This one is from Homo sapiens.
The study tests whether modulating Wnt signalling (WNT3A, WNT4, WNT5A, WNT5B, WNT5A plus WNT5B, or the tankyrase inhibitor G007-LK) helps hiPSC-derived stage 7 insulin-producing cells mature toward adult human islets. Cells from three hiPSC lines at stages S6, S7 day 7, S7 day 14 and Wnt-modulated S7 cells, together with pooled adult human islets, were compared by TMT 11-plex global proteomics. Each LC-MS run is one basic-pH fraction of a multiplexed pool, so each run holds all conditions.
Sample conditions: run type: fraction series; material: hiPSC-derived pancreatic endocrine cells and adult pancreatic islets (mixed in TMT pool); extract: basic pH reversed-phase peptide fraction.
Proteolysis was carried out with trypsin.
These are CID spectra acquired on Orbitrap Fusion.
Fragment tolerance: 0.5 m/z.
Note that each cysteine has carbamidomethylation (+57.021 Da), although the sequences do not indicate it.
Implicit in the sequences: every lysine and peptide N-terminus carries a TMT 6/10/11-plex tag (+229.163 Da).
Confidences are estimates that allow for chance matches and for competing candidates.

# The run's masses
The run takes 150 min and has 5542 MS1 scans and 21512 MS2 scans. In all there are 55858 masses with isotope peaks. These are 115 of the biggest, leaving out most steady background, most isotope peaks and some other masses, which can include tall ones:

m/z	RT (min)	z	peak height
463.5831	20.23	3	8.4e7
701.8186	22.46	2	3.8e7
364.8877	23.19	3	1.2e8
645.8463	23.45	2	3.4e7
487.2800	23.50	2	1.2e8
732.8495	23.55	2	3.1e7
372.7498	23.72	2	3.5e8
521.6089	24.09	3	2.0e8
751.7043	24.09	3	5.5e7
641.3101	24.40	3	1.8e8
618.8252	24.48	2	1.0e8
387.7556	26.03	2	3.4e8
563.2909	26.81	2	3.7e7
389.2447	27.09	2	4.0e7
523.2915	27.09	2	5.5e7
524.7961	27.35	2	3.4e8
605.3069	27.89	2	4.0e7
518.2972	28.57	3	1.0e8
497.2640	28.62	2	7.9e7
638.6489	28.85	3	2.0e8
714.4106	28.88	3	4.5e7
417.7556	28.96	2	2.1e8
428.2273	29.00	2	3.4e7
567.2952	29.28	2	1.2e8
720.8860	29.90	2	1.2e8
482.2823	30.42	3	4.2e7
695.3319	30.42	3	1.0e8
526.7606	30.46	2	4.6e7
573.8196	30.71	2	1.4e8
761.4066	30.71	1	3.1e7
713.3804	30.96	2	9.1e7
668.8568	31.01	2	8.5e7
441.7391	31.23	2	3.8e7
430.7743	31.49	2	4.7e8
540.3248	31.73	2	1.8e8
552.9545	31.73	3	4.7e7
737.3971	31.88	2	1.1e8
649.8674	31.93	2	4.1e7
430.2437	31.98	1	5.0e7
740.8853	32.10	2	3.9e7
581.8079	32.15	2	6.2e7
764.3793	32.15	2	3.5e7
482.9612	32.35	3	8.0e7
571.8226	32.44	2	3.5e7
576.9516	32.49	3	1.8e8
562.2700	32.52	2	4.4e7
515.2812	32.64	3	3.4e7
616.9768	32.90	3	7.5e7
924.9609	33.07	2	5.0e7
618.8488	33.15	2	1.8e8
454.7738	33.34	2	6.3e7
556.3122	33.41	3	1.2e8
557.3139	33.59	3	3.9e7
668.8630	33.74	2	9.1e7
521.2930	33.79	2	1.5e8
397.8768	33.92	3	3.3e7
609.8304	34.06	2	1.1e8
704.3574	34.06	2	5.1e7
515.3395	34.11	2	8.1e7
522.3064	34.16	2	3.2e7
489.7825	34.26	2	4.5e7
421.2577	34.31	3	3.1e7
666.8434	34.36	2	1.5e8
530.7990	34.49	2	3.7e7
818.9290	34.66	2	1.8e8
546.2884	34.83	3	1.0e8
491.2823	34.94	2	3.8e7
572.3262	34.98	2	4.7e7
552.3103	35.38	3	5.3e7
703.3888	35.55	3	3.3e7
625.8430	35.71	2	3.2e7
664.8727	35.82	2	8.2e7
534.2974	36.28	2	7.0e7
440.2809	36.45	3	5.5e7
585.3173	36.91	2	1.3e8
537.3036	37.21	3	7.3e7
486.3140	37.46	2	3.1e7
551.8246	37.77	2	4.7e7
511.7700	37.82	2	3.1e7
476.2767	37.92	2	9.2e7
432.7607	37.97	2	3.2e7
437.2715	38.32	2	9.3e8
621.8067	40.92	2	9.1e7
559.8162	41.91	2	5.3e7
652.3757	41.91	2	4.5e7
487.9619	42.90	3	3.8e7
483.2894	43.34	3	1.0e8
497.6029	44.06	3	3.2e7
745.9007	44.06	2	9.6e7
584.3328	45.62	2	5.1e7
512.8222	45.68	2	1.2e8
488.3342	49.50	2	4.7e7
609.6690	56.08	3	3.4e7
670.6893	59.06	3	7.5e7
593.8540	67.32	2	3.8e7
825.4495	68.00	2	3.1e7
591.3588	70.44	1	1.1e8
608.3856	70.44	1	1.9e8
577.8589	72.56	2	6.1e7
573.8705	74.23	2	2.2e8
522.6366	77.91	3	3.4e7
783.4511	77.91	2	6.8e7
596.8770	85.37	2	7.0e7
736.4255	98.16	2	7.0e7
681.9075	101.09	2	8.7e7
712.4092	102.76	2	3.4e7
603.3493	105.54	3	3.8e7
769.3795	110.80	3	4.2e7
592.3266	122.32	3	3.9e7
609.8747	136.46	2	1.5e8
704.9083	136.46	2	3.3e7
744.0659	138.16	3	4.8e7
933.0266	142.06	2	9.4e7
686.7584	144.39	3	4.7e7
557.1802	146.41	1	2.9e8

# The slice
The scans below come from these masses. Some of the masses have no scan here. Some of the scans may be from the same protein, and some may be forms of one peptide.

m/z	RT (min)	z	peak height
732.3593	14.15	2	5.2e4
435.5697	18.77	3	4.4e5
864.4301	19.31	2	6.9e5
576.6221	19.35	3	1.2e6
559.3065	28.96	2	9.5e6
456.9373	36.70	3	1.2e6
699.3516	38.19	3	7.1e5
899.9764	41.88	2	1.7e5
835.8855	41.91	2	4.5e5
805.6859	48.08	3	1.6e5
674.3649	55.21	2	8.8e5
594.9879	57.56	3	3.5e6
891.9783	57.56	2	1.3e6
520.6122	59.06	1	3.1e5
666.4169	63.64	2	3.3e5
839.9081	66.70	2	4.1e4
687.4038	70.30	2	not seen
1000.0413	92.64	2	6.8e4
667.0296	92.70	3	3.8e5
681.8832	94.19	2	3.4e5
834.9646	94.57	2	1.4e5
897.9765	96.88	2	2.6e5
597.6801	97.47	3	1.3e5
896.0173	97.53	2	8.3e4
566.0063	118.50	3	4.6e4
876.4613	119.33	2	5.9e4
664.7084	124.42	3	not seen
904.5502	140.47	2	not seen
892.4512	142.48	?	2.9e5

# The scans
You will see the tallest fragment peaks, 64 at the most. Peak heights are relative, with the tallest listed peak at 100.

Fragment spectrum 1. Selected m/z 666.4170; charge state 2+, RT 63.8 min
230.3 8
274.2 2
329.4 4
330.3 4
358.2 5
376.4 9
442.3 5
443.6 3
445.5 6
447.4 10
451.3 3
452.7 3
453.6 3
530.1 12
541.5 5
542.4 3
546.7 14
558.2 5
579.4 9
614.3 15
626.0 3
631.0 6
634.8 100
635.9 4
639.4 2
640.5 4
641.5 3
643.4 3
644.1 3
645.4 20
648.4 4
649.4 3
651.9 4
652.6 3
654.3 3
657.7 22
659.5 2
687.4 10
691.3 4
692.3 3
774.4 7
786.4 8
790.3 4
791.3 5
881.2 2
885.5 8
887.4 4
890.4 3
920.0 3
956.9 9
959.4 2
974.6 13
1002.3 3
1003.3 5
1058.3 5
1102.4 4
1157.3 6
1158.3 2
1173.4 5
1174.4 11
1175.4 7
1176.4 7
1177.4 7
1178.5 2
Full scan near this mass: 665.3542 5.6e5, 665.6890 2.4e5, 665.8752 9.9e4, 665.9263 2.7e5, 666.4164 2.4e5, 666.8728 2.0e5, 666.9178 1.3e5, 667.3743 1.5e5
Proposed peptides:
  QSLEVVAK, 99%
Protein: Exportin-6 (XPO6, Q96QU8)
Interpreted peaks: y1 +K at 376.4, y2 +A at 447.4, y3 +V at 546.7, y4 +V at 645.4, y7 +SLE at 974.6, b2 +QS at 445.5, b4 +LE at 687.4, b5 +V at 786.4, b6 +V at 885.5, b3-NH3 at 541.5, precursor-H2O 2+ at 657.7

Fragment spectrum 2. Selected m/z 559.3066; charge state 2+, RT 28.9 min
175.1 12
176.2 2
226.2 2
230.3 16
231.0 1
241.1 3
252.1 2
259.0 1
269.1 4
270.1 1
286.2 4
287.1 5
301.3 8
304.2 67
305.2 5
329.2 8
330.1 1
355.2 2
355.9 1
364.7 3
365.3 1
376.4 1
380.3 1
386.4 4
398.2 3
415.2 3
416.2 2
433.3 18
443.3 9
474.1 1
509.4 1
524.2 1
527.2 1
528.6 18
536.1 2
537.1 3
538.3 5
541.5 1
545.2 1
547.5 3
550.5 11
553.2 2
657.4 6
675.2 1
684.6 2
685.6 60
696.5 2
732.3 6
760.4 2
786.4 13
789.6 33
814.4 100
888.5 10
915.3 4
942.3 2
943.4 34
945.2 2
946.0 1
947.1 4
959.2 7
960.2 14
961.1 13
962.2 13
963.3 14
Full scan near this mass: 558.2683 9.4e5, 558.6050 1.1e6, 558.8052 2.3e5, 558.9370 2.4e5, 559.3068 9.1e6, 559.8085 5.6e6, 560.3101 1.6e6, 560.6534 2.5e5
Proposed peptides:
  VGGLEEER, 99%
Protein: Amyloid beta precursor like protein 2 (APLP2, Q06481)
Interpreted peaks: y1 +R at 175.1, y2 +E at 304.2, y3 +E at 433.3, y6 +GLE at 732.3, y7 +G at 789.6, b1 +V at 329.2, b2 +G at 386.4, b3 +G at 443.3, b5 +LE at 685.6, b6 +E at 814.4, b7 +E at 943.4, y2-H2O at 286.2, y2-NH3 at 287.1, b4-H2O at 538.3, a1 at 301.3, a6 at 786.4, precursor-H2O 2+ at 550.5

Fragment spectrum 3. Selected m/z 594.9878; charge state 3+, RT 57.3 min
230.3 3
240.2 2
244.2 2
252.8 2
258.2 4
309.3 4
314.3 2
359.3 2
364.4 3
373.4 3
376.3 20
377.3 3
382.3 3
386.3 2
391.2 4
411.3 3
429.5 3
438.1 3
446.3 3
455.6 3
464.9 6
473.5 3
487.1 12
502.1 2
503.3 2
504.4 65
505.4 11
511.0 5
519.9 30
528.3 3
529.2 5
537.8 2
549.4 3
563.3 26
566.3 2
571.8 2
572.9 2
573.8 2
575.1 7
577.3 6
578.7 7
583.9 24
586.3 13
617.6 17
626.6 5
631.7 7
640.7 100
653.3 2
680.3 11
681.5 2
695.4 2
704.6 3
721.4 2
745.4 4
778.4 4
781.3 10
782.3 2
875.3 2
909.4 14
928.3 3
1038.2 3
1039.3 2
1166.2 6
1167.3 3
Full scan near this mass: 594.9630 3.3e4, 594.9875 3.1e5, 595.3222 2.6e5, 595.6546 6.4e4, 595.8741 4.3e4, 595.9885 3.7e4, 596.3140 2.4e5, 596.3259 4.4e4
Proposed peptides:
  STMMTQEQIQK, 99%
Protein: Unconventional myosin-VI (MYO6, Q9UM54)
Interpreted peaks: y1 +K at 376.3, y2 +Q at 504.4, y2 2+ at 252.8, y3 2+ +I at 309.3, y4 +Q at 745.4, b3 +STM at 549.4, b4 +M at 680.3, b5 +T at 781.3, b5 2+ at 391.2, b6 +Q at 909.4, b7 2+ +E at 519.9, b8 2+ +Q at 583.9, b9 2+ +I at 640.7, y3 or y8 2+ at 617.6, y1 isotope at 377.3, y2 isotope at 505.4, b5 isotope at 782.3

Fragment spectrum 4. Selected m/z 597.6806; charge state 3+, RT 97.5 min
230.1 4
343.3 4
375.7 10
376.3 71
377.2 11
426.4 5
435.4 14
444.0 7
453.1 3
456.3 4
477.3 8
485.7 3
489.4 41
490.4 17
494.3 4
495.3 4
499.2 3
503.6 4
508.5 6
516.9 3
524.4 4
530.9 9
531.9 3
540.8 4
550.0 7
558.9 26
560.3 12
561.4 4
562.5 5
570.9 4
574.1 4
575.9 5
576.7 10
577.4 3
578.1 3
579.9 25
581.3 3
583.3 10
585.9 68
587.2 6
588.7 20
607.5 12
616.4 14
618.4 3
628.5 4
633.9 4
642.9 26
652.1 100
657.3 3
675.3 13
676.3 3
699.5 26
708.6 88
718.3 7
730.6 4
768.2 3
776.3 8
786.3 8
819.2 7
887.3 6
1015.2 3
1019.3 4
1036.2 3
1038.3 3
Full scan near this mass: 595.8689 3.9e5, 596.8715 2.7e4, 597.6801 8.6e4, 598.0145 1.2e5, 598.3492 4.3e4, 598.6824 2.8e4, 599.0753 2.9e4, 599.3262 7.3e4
Proposed peptides:
  IIGDASTQTDALK, 99%
Protein: Zinc finger MYM-type protein 4 (ZMYM4, Q5VZL5)
Interpreted peaks: y1 +K at 376.3, y2 +L at 489.4, y3 +A at 560.3, y4 +D at 675.3, y5 +T at 776.3, b1 +I at 343.3, b2 +I at 456.3, b4 +GD at 628.5, b6 +AS at 786.3, b9 2+ +TQT at 558.9, b10 2+ +D at 616.4, b11 2+ +A at 652.1, b12 2+ +L at 708.6, y4-H2O at 657.3, b7-H2O 2+ at 435.4, b10-H2O 2+ at 607.5, b11-H2O 2+ at 642.9, b5 or b12-H2O 2+ at 699.5, y1 isotope at 377.2, y2 isotope at 490.4, y3 isotope at 561.4, y4 isotope at 676.3

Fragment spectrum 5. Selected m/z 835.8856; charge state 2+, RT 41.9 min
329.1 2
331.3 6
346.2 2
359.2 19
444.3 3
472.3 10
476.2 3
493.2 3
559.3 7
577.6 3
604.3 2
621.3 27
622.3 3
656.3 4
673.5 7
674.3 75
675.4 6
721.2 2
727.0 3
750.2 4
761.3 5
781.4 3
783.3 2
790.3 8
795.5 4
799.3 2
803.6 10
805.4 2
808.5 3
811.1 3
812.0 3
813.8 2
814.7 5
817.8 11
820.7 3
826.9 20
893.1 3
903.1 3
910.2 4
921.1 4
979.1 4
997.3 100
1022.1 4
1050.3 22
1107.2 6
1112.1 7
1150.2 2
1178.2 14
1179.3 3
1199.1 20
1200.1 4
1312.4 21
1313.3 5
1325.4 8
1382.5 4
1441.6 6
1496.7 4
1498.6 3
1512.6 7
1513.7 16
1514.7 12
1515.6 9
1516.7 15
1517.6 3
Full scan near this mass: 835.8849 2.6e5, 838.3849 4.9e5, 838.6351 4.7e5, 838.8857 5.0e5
Proposed peptides:
  ELSDSCEGAFGGGR, 99%
Protein: Serine/threonine-protein kinase WNK2 (WNK2, Q9Y3S1)
Interpreted peaks: y4 at 346.2, y5 +F at 493.2, y7 +GA at 621.3, y8 +E at 750.2, y9 +C at 910.2, y10 +S at 997.3, y12 +SD at 1199.1, y13 +L at 1312.4, b1 +E at 359.2, b2 +L at 472.3, b3 +S at 559.3, b4 +D at 674.3, b5 +S at 761.3, b6 +C at 921.1, b7 +E at 1050.3, b8 +G at 1107.2, b9 +A at 1178.2, b10 +F at 1325.4, b11 +G at 1382.5, y4-NH3 at 329.1, y5-NH3 at 476.2, y7-NH3 at 604.3, b4-H2O at 656.3, a1 at 331.3, a2 at 444.3, precursor-H2O 2+ at 826.9, y7 isotope at 622.3, b4 isotope at 675.4, b9 isotope at 1179.3, y12 isotope at 1200.1, y13 isotope at 1313.3

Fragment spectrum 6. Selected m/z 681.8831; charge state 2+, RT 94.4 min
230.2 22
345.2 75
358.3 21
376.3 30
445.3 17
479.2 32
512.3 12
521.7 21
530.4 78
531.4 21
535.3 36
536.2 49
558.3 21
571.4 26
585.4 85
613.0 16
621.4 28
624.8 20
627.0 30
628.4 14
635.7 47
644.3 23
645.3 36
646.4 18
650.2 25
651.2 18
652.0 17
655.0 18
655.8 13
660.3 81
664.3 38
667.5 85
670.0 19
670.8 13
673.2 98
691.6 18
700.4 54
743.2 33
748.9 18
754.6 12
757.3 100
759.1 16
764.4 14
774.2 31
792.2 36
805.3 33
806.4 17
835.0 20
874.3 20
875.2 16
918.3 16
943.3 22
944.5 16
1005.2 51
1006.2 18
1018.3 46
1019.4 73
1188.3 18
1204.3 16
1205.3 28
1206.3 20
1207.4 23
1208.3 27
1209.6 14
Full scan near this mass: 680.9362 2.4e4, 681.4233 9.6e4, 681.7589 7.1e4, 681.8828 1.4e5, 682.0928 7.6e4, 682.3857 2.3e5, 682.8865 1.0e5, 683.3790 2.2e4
Proposed peptides:
  QSISFPEGLR, 99%
Protein: FERM, ARHGEF and pleckstrin domain-containing protein 2 (FARP2, O94887)
Interpreted peaks: y3 +GLR at 345.2, y7 at 805.3, y8 +I at 918.3, y9 +S at 1005.2, b1 +Q at 358.3, b2 +S at 445.3, b3 +I at 558.3, b4 +S at 645.3, b5 +F at 792.2, b7 +PE at 1018.3, b9 +GL at 1188.3, b5-H2O at 774.2, a3 at 530.4, precursor-H2O 2+ at 673.2, b4 isotope at 646.4, y7 isotope at 806.4, y9 isotope at 1006.2

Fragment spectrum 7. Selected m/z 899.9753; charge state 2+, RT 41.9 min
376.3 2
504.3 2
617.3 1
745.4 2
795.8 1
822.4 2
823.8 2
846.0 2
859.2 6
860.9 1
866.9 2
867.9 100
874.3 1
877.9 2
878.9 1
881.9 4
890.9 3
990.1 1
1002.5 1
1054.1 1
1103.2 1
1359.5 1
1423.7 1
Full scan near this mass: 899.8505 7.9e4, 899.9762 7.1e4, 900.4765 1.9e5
Proposed peptides:
  STMM[+15.9949]TQEQIQK, 50%
  STM[+15.9949]MTQEQIQK, 40%
The doubt is over which residue is modified.
Protein: Unconventional myosin-VI (MYO6, Q9UM54)
Interpreted peaks (best match): y2 +QK at 504.3, y4 +QI at 745.4, b10 at 1423.7, precursor-H2O 2+ at 890.9

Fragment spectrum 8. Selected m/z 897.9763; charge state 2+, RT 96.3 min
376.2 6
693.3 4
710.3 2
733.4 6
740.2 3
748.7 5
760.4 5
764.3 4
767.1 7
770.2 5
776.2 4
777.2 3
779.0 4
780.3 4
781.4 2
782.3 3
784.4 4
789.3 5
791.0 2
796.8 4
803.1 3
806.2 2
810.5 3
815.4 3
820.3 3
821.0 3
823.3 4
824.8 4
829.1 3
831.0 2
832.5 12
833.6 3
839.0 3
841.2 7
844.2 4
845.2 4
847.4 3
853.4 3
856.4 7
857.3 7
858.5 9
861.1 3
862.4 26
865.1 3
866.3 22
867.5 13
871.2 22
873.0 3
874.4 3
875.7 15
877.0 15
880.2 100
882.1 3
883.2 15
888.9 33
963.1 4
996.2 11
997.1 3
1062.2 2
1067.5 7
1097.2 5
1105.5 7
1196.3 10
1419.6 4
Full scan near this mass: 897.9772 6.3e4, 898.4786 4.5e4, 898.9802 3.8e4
Proposed peptides:
  CLTEVALCQDK, 90%
Protein: Serine-protein kinase ATM (ATM, Q13315)
Interpreted peaks: y1 +K at 376.2, b4 at 733.4, b5 +V at 832.5, b10 at 1419.6, y5-H2O at 874.4, precursor-H2O 2+ at 888.9, b5 isotope at 833.6

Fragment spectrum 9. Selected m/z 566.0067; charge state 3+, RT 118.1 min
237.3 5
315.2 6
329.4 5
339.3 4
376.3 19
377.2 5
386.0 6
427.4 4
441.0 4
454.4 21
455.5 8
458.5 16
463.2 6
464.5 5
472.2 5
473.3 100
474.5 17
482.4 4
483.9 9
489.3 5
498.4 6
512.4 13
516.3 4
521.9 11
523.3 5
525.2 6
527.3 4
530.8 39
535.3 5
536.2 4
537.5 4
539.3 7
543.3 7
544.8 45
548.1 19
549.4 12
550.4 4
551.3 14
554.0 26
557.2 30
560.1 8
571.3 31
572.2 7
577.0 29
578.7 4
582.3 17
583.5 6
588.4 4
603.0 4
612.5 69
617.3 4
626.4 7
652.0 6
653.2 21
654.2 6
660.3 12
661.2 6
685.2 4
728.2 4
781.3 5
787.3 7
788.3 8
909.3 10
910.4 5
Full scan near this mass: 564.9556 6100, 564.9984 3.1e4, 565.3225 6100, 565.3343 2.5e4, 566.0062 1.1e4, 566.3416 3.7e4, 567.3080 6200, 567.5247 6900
Proposed peptides:
  DLIPLQGGEAPK, 99%
Protein: Solute carrier family 2, facilitated glucose transporter member 10 (SLC2A10, O95528)
Interpreted peaks: y1 +K at 376.3, y2 +P at 473.3, b3 +DLI at 571.3, b6 +PLQ at 909.3, b7 2+ +G at 483.9, b8 2+ +G at 512.4, b9 2+ +E at 577.0, b10 2+ +A at 612.5, y7 2+ or b2 at 458.5, precursor-H2O 3+ at 560.1, y1 isotope at 377.2, y2 isotope at 474.5, b3 isotope at 572.2, b6 isotope at 910.4

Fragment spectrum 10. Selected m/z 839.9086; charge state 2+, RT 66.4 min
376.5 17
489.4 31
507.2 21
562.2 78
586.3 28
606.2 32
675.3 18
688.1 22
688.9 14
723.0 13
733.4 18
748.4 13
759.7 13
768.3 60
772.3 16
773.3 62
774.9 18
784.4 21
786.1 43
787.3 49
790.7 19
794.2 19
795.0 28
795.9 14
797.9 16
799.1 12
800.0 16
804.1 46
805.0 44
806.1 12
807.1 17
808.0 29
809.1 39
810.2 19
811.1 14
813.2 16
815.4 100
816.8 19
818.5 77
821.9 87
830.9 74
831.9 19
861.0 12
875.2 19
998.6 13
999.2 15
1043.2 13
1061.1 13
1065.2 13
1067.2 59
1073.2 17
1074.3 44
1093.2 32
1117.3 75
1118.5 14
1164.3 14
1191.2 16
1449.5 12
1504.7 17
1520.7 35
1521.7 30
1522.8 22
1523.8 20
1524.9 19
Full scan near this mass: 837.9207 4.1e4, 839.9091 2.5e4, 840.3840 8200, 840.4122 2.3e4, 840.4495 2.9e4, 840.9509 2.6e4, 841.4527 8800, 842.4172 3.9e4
Proposed peptides:
  CGDLECEALINR, 99%
Protein: Melanoma inhibitory activity protein 2 (MIA2, Q96PC5)
Interpreted peaks: y5 at 586.3, y7 +CE at 875.2, y9 +LE at 1117.3, b3 +CGD at 562.2, b4 +L at 675.3, b5 +E at 804.1, b7 +CE at 1093.2, b8 +A at 1164.3, b11 +LIN at 1504.7, b5-H2O at 786.1, precursor-H2O 2+ at 830.9

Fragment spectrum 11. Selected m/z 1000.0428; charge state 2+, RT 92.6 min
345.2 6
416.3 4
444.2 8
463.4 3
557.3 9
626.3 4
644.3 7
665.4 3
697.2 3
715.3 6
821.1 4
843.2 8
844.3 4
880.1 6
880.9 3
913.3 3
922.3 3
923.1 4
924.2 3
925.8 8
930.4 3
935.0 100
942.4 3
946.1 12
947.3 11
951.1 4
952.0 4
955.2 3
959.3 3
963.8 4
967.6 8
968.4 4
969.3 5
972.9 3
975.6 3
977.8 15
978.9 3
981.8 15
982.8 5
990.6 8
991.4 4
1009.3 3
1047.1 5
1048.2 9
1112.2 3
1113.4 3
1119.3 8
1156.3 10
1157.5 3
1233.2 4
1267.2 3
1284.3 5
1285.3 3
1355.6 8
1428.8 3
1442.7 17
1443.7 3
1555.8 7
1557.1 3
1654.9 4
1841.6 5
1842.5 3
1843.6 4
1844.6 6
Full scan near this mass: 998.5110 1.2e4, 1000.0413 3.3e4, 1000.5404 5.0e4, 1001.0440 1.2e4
Proposed peptides:
  DVISAQFENTTTSK, 99%
Protein: Zinc finger MYM-type protein 4 (ZMYM4, Q5VZL5)
Interpreted peaks: y4 at 665.4, y7 +ENT at 1009.3, y8 +F at 1156.3, y10 +AQ at 1355.6, y11 +S at 1442.7, y12 +I at 1555.8, y13 +V at 1654.9, b1 +D at 345.2, b2 +V at 444.2, b3 +I at 557.3, b4 +S at 644.3, b5 +A at 715.3, b6 +Q at 843.2, b4-H2O at 626.3, b5-H2O at 697.2, a2 at 416.3, b6 isotope at 844.3, y8 isotope at 1157.5, y11 isotope at 1443.7

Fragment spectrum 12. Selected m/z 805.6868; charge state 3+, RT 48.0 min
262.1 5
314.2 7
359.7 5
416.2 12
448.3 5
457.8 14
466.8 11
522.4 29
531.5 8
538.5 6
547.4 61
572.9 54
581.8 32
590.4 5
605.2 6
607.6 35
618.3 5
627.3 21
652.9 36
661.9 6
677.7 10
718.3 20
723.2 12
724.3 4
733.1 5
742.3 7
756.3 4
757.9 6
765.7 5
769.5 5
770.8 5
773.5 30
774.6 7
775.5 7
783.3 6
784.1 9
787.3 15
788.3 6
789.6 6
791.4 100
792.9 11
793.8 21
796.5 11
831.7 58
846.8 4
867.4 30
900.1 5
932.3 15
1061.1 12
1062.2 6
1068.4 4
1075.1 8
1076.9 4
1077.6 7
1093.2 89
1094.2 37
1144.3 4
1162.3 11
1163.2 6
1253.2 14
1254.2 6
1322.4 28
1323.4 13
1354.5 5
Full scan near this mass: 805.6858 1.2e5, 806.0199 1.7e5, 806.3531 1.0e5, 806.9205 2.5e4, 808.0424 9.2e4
Proposed peptides:
  SCQLITETCPEGSDCGESR, 99%
Protein: Astrotactin-1 (ASTN1, O14525)
Interpreted peaks: y2 +SR at 262.1, y6 at 723.2, y8 +GS at 867.4, y10 +PE at 1093.2, y10 2+ at 547.4, y11 +C at 1253.2, y11 2+ at 627.3, y12 +T at 1354.5, y12 2+ at 677.7, y13 2+ +E at 742.3, y14 2+ +T at 792.9, b3 +SCQ at 605.2, b4 +L at 718.3, b5 2+ +I at 416.2, b6 +T at 932.3, b6 2+ at 466.8, b7 +E at 1061.1, b8 +T at 1162.3, b8 2+ at 581.8, b9 +C at 1322.4, b9 2+ at 661.9, b13 2+ at 846.8, b17 2+ at 1077.6, y13-H2O 2+ at 733.1, b8-H2O at 1144.3, b9-H2O 2+ at 652.9, b11-H2O 2+ at 765.7, b17-H2O 2+ at 1068.4, y14-NH3 2+ or y14-H2O 2+ at 784.1, y6 isotope at 724.3, b7 isotope at 1062.2, y10 isotope at 1094.2, b8 isotope at 1163.2, y11 isotope at 1254.2, b9 isotope at 1323.4

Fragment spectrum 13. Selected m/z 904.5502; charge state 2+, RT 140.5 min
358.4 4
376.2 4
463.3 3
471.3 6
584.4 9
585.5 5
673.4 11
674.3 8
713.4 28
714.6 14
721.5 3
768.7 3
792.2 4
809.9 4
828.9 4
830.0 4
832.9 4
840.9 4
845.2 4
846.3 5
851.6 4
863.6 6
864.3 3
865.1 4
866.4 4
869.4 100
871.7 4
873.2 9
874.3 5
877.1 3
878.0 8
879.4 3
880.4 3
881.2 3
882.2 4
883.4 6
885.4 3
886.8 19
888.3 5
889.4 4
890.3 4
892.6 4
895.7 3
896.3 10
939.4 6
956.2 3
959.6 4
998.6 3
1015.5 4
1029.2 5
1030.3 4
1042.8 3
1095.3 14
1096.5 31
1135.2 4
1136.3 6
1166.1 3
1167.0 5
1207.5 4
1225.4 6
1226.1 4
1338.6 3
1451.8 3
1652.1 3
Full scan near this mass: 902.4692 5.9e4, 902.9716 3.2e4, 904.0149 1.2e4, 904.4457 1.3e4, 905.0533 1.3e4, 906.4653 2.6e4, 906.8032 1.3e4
Proposed peptides:
  QLLEPEPVPLSK, 99%
Protein: Oxysterol-binding protein-related protein 6 (OSBPL6, Q9BZF3)
Interpreted peaks: y1 +K at 376.2, y2 +S at 463.3, y4 +PL at 673.4, y6 +PV at 869.4, y7 +E at 998.6, b2 +QL at 471.3, b3 +L at 584.4, b4 +E at 713.4, b6 +PE at 939.4, y6-H2O at 851.6, y9-NH3 at 1207.5, precursor-NH3 2+ at 896.3, b4 isotope at 714.6

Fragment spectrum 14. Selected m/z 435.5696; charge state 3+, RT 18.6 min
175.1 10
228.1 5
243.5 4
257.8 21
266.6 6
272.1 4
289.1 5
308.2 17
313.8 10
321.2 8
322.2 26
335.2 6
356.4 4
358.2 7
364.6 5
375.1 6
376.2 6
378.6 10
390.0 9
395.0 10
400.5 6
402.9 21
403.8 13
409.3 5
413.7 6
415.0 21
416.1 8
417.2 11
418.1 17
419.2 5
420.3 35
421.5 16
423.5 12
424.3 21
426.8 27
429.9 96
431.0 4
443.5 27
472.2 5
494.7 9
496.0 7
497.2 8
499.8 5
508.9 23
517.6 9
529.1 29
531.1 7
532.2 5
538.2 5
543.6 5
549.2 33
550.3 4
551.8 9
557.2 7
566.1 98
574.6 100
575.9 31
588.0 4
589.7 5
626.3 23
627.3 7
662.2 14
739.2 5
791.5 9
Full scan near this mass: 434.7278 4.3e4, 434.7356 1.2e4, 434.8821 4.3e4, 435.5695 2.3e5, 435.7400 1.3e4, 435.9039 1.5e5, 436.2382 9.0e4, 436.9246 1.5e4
Proposed peptides:
  QREIEMNR, 99%
Protein: Unconventional myosin-VI (MYO6, Q9UM54)
Interpreted peaks: y1 +R at 175.1, y2 +N at 289.1, y3 +M at 420.3, y4 +E at 549.2, y5 +I at 662.2, y6 +E at 791.5, b1 +Q at 358.2, b2 2+ +R at 257.8, b3 2+ +E at 322.2, b5 2+ +IE at 443.5, b6 2+ +M at 508.9, b7 2+ +N at 566.1, y2-NH3 at 272.1, b3-NH3 at 626.3, precursor-H2O 3+ at 429.9, y4 isotope at 550.3, b3-NH3 isotope at 627.3

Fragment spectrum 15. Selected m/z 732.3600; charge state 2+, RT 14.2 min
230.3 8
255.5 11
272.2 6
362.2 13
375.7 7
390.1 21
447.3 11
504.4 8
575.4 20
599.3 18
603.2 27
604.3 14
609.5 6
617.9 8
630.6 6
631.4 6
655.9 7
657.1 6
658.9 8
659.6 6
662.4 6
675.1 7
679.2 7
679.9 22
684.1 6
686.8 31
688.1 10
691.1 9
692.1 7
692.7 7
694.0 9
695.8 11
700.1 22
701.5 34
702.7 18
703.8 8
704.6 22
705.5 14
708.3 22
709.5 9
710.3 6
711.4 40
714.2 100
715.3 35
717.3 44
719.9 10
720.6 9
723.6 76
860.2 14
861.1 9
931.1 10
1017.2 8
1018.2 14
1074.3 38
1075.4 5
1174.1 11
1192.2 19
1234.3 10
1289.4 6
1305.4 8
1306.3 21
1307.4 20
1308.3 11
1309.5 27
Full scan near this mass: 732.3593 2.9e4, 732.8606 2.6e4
Proposed peptides:
  CGGVEQASSSPR, 99%
Protein: Zinc finger MYM-type protein 4 (ZMYM4, Q5VZL5)
Interpreted peaks: y2 +PR at 272.2, y10 at 1017.2, y11 +G at 1074.3, b1 +C at 390.1, b4 +GGV at 603.2, b6 +EQ at 860.2, b7 +A at 931.1, b8 +S at 1018.2, b10 +SS at 1192.2, b11 +P at 1289.4, b5-H2O at 714.2, precursor-H2O 2+ at 723.6, b4 isotope at 604.3, b5-H2O isotope at 715.3, y11 isotope at 1075.4

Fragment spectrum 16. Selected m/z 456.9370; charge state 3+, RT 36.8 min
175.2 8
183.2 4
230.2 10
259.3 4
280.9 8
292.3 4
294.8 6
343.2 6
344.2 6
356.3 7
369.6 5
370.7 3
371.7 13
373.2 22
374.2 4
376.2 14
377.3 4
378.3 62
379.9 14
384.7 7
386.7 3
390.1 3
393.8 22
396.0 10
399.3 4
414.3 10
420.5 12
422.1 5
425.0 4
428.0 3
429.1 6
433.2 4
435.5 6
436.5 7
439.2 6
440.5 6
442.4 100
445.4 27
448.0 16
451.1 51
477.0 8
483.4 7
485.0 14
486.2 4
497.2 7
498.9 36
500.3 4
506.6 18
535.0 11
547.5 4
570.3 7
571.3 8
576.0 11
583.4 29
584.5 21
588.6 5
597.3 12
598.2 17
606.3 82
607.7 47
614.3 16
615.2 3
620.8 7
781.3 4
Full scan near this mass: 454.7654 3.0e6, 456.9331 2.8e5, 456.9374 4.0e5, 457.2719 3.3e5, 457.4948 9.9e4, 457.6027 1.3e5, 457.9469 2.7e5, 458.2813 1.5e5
Proposed peptides:
  RMAPTPIPTR, 99%
Protein: Drebrin (DBN1, Q16643)
Interpreted peaks: y1 +R at 175.2, y3 +PT at 373.2, y5 +PI at 583.4, y5 2+ at 292.3, y7 +PT at 781.3, b5 2+ at 393.8, b6 2+ +P at 442.4, b7 2+ +I at 498.9, b8 2+ +P at 547.5, b9 2+ +T at 598.2, b2-NH3 at 500.3, b3-NH3 at 571.3, precursor-H2O 3+ at 451.1, y3 isotope at 374.2

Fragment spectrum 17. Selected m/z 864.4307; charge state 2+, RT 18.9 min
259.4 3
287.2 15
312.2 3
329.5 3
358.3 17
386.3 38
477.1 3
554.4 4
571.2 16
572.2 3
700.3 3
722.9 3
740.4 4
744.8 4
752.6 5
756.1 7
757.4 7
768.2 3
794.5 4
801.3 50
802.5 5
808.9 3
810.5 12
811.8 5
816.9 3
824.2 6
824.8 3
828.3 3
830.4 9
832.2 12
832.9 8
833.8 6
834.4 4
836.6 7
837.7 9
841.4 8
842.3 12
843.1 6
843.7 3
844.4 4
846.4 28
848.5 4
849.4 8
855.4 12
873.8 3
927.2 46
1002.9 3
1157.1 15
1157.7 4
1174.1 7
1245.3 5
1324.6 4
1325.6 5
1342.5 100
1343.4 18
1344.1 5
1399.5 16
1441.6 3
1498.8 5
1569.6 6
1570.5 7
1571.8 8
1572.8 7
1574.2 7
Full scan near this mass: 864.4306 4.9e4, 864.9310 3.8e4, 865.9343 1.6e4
Proposed peptides:
  GVPAGNSDTEGGQPGR, 99%
Protein: Apoptotic chromatin condensation inducer in the nucleus (ACIN1, Q9UKV3)
Interpreted peaks: y6 at 571.2, y7 +E at 700.3, y8 +T at 801.3, y13 at 1245.3, y14 +P at 1342.5, y15 +V at 1441.6, b1 +G at 287.2, b2 +V at 386.3, b4 +PA at 554.4, b8 at 927.2, b13 at 1399.5, y3-NH3 at 312.2, y14-H2O at 1324.6, y14-NH3 at 1325.6, b7-H2O at 794.5, a2 at 358.3, precursor-H2O 2+ at 855.4, y6 isotope at 572.2, y14 isotope at 1343.4

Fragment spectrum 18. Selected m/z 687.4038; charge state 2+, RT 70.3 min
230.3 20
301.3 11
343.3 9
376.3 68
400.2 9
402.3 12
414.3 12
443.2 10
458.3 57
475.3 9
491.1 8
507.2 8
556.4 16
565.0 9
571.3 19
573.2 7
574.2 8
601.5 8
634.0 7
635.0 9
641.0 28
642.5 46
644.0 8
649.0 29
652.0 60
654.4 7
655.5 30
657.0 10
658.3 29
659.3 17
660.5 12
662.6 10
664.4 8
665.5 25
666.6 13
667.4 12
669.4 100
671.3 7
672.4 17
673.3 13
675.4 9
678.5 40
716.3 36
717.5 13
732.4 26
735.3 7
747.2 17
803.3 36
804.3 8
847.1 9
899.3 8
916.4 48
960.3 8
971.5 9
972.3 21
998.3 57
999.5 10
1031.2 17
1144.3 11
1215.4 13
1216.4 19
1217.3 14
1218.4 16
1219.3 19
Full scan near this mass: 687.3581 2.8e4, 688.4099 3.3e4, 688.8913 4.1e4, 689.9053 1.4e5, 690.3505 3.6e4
Proposed peptides:
  LDISPQDK, 98%
Protein: Patatin-like phospholipase domain-containing protein 4 (PNPLA4, P41247)
Interpreted peaks: y1 +K at 376.3, y2 +D at 491.1, y4 +PQ at 716.3, y5 +S at 803.3, y5 2+ at 402.3, y6 +I at 916.4, b1 +L at 343.3, b2 +D at 458.3, b3 +I at 571.3, b4 +S at 658.3, b7 +PQD at 998.3, precursor-H2O 2+ at 678.5, b4 isotope at 659.3, y4 isotope at 717.5, y5 isotope at 804.3

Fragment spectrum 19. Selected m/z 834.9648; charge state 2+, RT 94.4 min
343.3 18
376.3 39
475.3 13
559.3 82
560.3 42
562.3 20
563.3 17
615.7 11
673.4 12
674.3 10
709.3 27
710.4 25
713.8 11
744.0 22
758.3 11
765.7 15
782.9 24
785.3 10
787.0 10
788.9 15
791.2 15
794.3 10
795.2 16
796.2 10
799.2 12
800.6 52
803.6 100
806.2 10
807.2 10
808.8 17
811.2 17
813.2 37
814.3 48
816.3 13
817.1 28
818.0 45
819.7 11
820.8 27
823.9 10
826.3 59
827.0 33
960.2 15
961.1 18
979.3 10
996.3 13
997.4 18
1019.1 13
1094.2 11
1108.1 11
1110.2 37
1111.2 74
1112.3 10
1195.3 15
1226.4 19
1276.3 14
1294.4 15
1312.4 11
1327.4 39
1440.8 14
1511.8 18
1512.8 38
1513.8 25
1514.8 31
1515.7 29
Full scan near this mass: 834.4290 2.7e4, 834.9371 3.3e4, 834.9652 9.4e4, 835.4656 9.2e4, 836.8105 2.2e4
Proposed peptides:
  LTDNGTEFSVK, 99%
Protein: Kinesin-like protein KIF11 (KIF11, P52732)
Interpreted peaks: y1 +K at 376.3, y2 +V at 475.3, y3 +S at 562.3, y4 +F at 709.3, y7 +GTE at 996.3, b1 +L at 343.3, b3 +TD at 559.3, b4 +N at 673.4, b6-NH3 at 814.3, precursor-H2O 2+ at 826.3

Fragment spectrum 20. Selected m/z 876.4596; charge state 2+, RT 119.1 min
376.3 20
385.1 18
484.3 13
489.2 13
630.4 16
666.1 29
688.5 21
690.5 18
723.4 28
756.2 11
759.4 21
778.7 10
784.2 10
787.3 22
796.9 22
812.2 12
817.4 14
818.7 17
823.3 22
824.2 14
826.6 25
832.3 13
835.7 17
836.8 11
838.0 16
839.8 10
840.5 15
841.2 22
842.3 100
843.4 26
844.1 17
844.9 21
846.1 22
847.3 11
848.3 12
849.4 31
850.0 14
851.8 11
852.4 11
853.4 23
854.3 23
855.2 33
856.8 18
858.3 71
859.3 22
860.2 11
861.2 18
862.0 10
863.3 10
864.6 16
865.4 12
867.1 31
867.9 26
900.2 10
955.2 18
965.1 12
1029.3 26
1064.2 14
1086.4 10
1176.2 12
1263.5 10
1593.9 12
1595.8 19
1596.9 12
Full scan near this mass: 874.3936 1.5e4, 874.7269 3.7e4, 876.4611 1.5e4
Proposed peptides:
  SNQEVLEFVTSGGR, 90%
Protein: ALK tyrosine kinase receptor (ALK, Q9UM73)
Interpreted peaks: y4 at 376.3, y7 +FVT at 723.4, y8 +E at 852.4, b4 at 688.5, b5 +V at 787.3, a5 at 759.4, precursor-H2O 2+ at 867.1

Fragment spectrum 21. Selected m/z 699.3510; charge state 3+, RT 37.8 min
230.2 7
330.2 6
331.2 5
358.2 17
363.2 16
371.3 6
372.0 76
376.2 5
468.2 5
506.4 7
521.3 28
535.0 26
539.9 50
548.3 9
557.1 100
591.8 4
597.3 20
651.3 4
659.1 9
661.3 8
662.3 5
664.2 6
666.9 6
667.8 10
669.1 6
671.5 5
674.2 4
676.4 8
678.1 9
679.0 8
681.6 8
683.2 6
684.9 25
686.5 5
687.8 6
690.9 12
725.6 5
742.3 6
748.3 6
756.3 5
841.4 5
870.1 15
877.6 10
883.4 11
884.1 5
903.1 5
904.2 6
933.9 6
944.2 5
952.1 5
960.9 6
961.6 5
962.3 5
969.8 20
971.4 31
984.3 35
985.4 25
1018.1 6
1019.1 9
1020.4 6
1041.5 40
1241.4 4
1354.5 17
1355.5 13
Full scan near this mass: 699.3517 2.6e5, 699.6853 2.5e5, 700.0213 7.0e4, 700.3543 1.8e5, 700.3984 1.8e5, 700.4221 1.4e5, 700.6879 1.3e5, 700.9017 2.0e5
Proposed peptides:
  TPEQALDTPGDCPPGRR, 99%
Protein: Endosomal/lysosomal proton channel TMEM175 (TMEM175, Q9BSA9)
Interpreted peaks: y6 at 742.3, b5 at 756.3, b7 +LD at 984.3, b9 2+ +TP at 591.8, b11 +GD at 1354.5, b11 2+ at 678.1, y6 2+ or y10 3+ at 372.0, y10-NH3 2+ or y10-H2O 2+ at 548.3, b3 or y10 2+ at 557.1, y16 2+ or b15 2+ at 883.4, b7 isotope at 985.4, b11 isotope at 1355.5

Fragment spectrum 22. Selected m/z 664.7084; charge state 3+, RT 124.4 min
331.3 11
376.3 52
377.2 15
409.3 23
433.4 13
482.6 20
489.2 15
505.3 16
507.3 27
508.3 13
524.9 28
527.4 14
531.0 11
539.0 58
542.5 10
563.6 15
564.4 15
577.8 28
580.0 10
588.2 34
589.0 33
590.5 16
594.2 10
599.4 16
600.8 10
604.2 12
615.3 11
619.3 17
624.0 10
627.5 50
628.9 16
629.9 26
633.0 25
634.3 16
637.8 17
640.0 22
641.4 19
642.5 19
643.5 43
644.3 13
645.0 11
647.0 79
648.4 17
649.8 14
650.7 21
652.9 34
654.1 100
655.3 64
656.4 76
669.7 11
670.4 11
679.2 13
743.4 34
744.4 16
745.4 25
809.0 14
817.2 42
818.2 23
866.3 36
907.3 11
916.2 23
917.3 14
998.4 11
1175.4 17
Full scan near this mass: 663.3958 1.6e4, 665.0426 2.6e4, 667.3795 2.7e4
Proposed peptides:
  TPVQPNPIVYM[+15.9949]MK, 98%
Protein: NADH dehydrogenase [ubiquinone] 1 beta subcomplex subunit 10 (NDUFB10, O96000)
Interpreted peaks: y1 +K at 376.3, y2 +M at 507.3, y3 +M[+15.9949] at 654.1, y4 +Y at 817.2, y5 +V at 916.2, y7 2+ +PI at 563.6, b1 +T at 331.3, b3 +PV at 527.4, b6 +QPN at 866.3, b8 2+ +PI at 539.0, b9 +V at 1175.4, b9 2+ at 588.2, b11 2+ +YM[+15.9949] at 743.4, b12 2+ +M at 809.0, y2-H2O at 489.2, b10 2+ or y9 2+ at 669.7, y1 isotope at 377.2, y4 isotope at 818.2, y5 isotope at 917.3

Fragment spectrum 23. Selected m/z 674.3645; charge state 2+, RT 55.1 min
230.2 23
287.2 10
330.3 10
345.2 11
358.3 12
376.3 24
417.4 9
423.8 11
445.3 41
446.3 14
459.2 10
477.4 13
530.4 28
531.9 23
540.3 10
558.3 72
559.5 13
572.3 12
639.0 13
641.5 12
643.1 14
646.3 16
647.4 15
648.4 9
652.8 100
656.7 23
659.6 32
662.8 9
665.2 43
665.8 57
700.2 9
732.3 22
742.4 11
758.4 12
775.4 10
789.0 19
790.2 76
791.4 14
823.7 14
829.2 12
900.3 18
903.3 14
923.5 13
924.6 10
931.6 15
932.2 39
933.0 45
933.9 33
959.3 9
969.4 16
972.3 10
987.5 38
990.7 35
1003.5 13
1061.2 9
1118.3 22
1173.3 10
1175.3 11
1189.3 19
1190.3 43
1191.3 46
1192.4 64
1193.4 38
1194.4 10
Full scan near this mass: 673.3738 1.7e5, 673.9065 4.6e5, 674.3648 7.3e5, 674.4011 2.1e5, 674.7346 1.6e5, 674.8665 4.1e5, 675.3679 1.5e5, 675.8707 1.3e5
Proposed peptides:
  GASLPSSASWR, 99%
Protein: Speckle targeted PIP5K1A-regulated poly(A) polymerase (TUT1, Q9H6E5)
Interpreted peaks: y7 at 790.2, b1 +G at 287.2, b2 +A at 358.3, b3 +S at 445.3, b4 +L at 558.3, b6 +PS at 742.4, b8 +SA at 900.3, b9 +S at 987.5, b4-H2O at 540.3, a2 at 330.3, a4 at 530.4, precursor-H2O 2+ at 665.2, b3 isotope at 446.3, y7 isotope at 791.4

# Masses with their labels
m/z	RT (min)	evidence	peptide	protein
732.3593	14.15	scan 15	CGGVEQASSSPR	ZMYM4
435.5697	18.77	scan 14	QREIEMNR	MYO6
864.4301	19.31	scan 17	GVPAGNSDTEGGQPGR	ACIN1
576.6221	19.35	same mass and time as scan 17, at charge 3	GVPAGNSDTEGGQPGR	ACIN1
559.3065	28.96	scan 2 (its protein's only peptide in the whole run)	VGGLEEER	APLP2 (rests on one peptide)
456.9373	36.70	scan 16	RMAPTPIPTR	DBN1
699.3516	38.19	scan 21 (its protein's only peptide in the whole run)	TPEQALDTPGDCPPGRR	TMEM175 (rests on one peptide)
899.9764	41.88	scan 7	STMM[+15.9949]TQEQIQK (site uncertain)	MYO6
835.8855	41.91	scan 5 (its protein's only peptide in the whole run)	ELSDSCEGAFGGGR	WNK2 (rests on one peptide)
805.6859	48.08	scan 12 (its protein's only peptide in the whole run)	SCQLITETCPEGSDCGESR	ASTN1 (rests on one peptide)
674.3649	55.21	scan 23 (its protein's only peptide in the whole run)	GASLPSSASWR	TUT1 (rests on one peptide)
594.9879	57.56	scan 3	STMMTQEQIQK	MYO6
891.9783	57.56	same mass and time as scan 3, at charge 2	STMMTQEQIQK	MYO6
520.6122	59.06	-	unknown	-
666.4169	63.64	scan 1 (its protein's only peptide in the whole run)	QSLEVVAK	XPO6 (rests on one peptide)
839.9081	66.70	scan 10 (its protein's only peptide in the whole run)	CGDLECEALINR	MIA2 (rests on one peptide)
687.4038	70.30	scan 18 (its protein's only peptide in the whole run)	LDISPQDK	PNPLA4 (rests on one peptide)
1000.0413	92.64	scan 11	DVISAQFENTTTSK	ZMYM4
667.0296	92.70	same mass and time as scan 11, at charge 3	DVISAQFENTTTSK	ZMYM4
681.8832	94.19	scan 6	QSISFPEGLR	FARP2
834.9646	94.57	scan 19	LTDNGTEFSVK	KIF11
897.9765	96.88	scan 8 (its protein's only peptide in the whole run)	CLTEVALCQDK	ATM (rests on one peptide)
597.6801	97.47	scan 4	IIGDASTQTDALK	ZMYM4
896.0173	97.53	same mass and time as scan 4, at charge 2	IIGDASTQTDALK	ZMYM4
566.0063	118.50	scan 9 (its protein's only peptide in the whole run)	DLIPLQGGEAPK	SLC2A10 (rests on one peptide)
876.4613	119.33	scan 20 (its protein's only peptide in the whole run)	SNQEVLEFVTSGGR	ALK (rests on one peptide)
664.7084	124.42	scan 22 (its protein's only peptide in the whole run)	TPVQPNPIVYM[+15.9949]MK	NDUFB10 (rests on one peptide)
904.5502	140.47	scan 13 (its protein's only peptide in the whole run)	QLLEPEPVPLSK	OSBPL6 (rests on one peptide)
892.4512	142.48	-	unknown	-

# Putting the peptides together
- Scans 3, 7 and 14: 2 peptides of Unconventional myosin-VI (MYO6, Q9UM54). These scans cover residues 887-897 and 1168-1175 of its 1294 residues.
- Scans 4, 11 and 15: 3 peptides of Zinc finger MYM-type protein 4 (ZMYM4, Q5VZL5). These scans cover residues 401-414, 919-931 and 1232-1243 of its 1548 residues.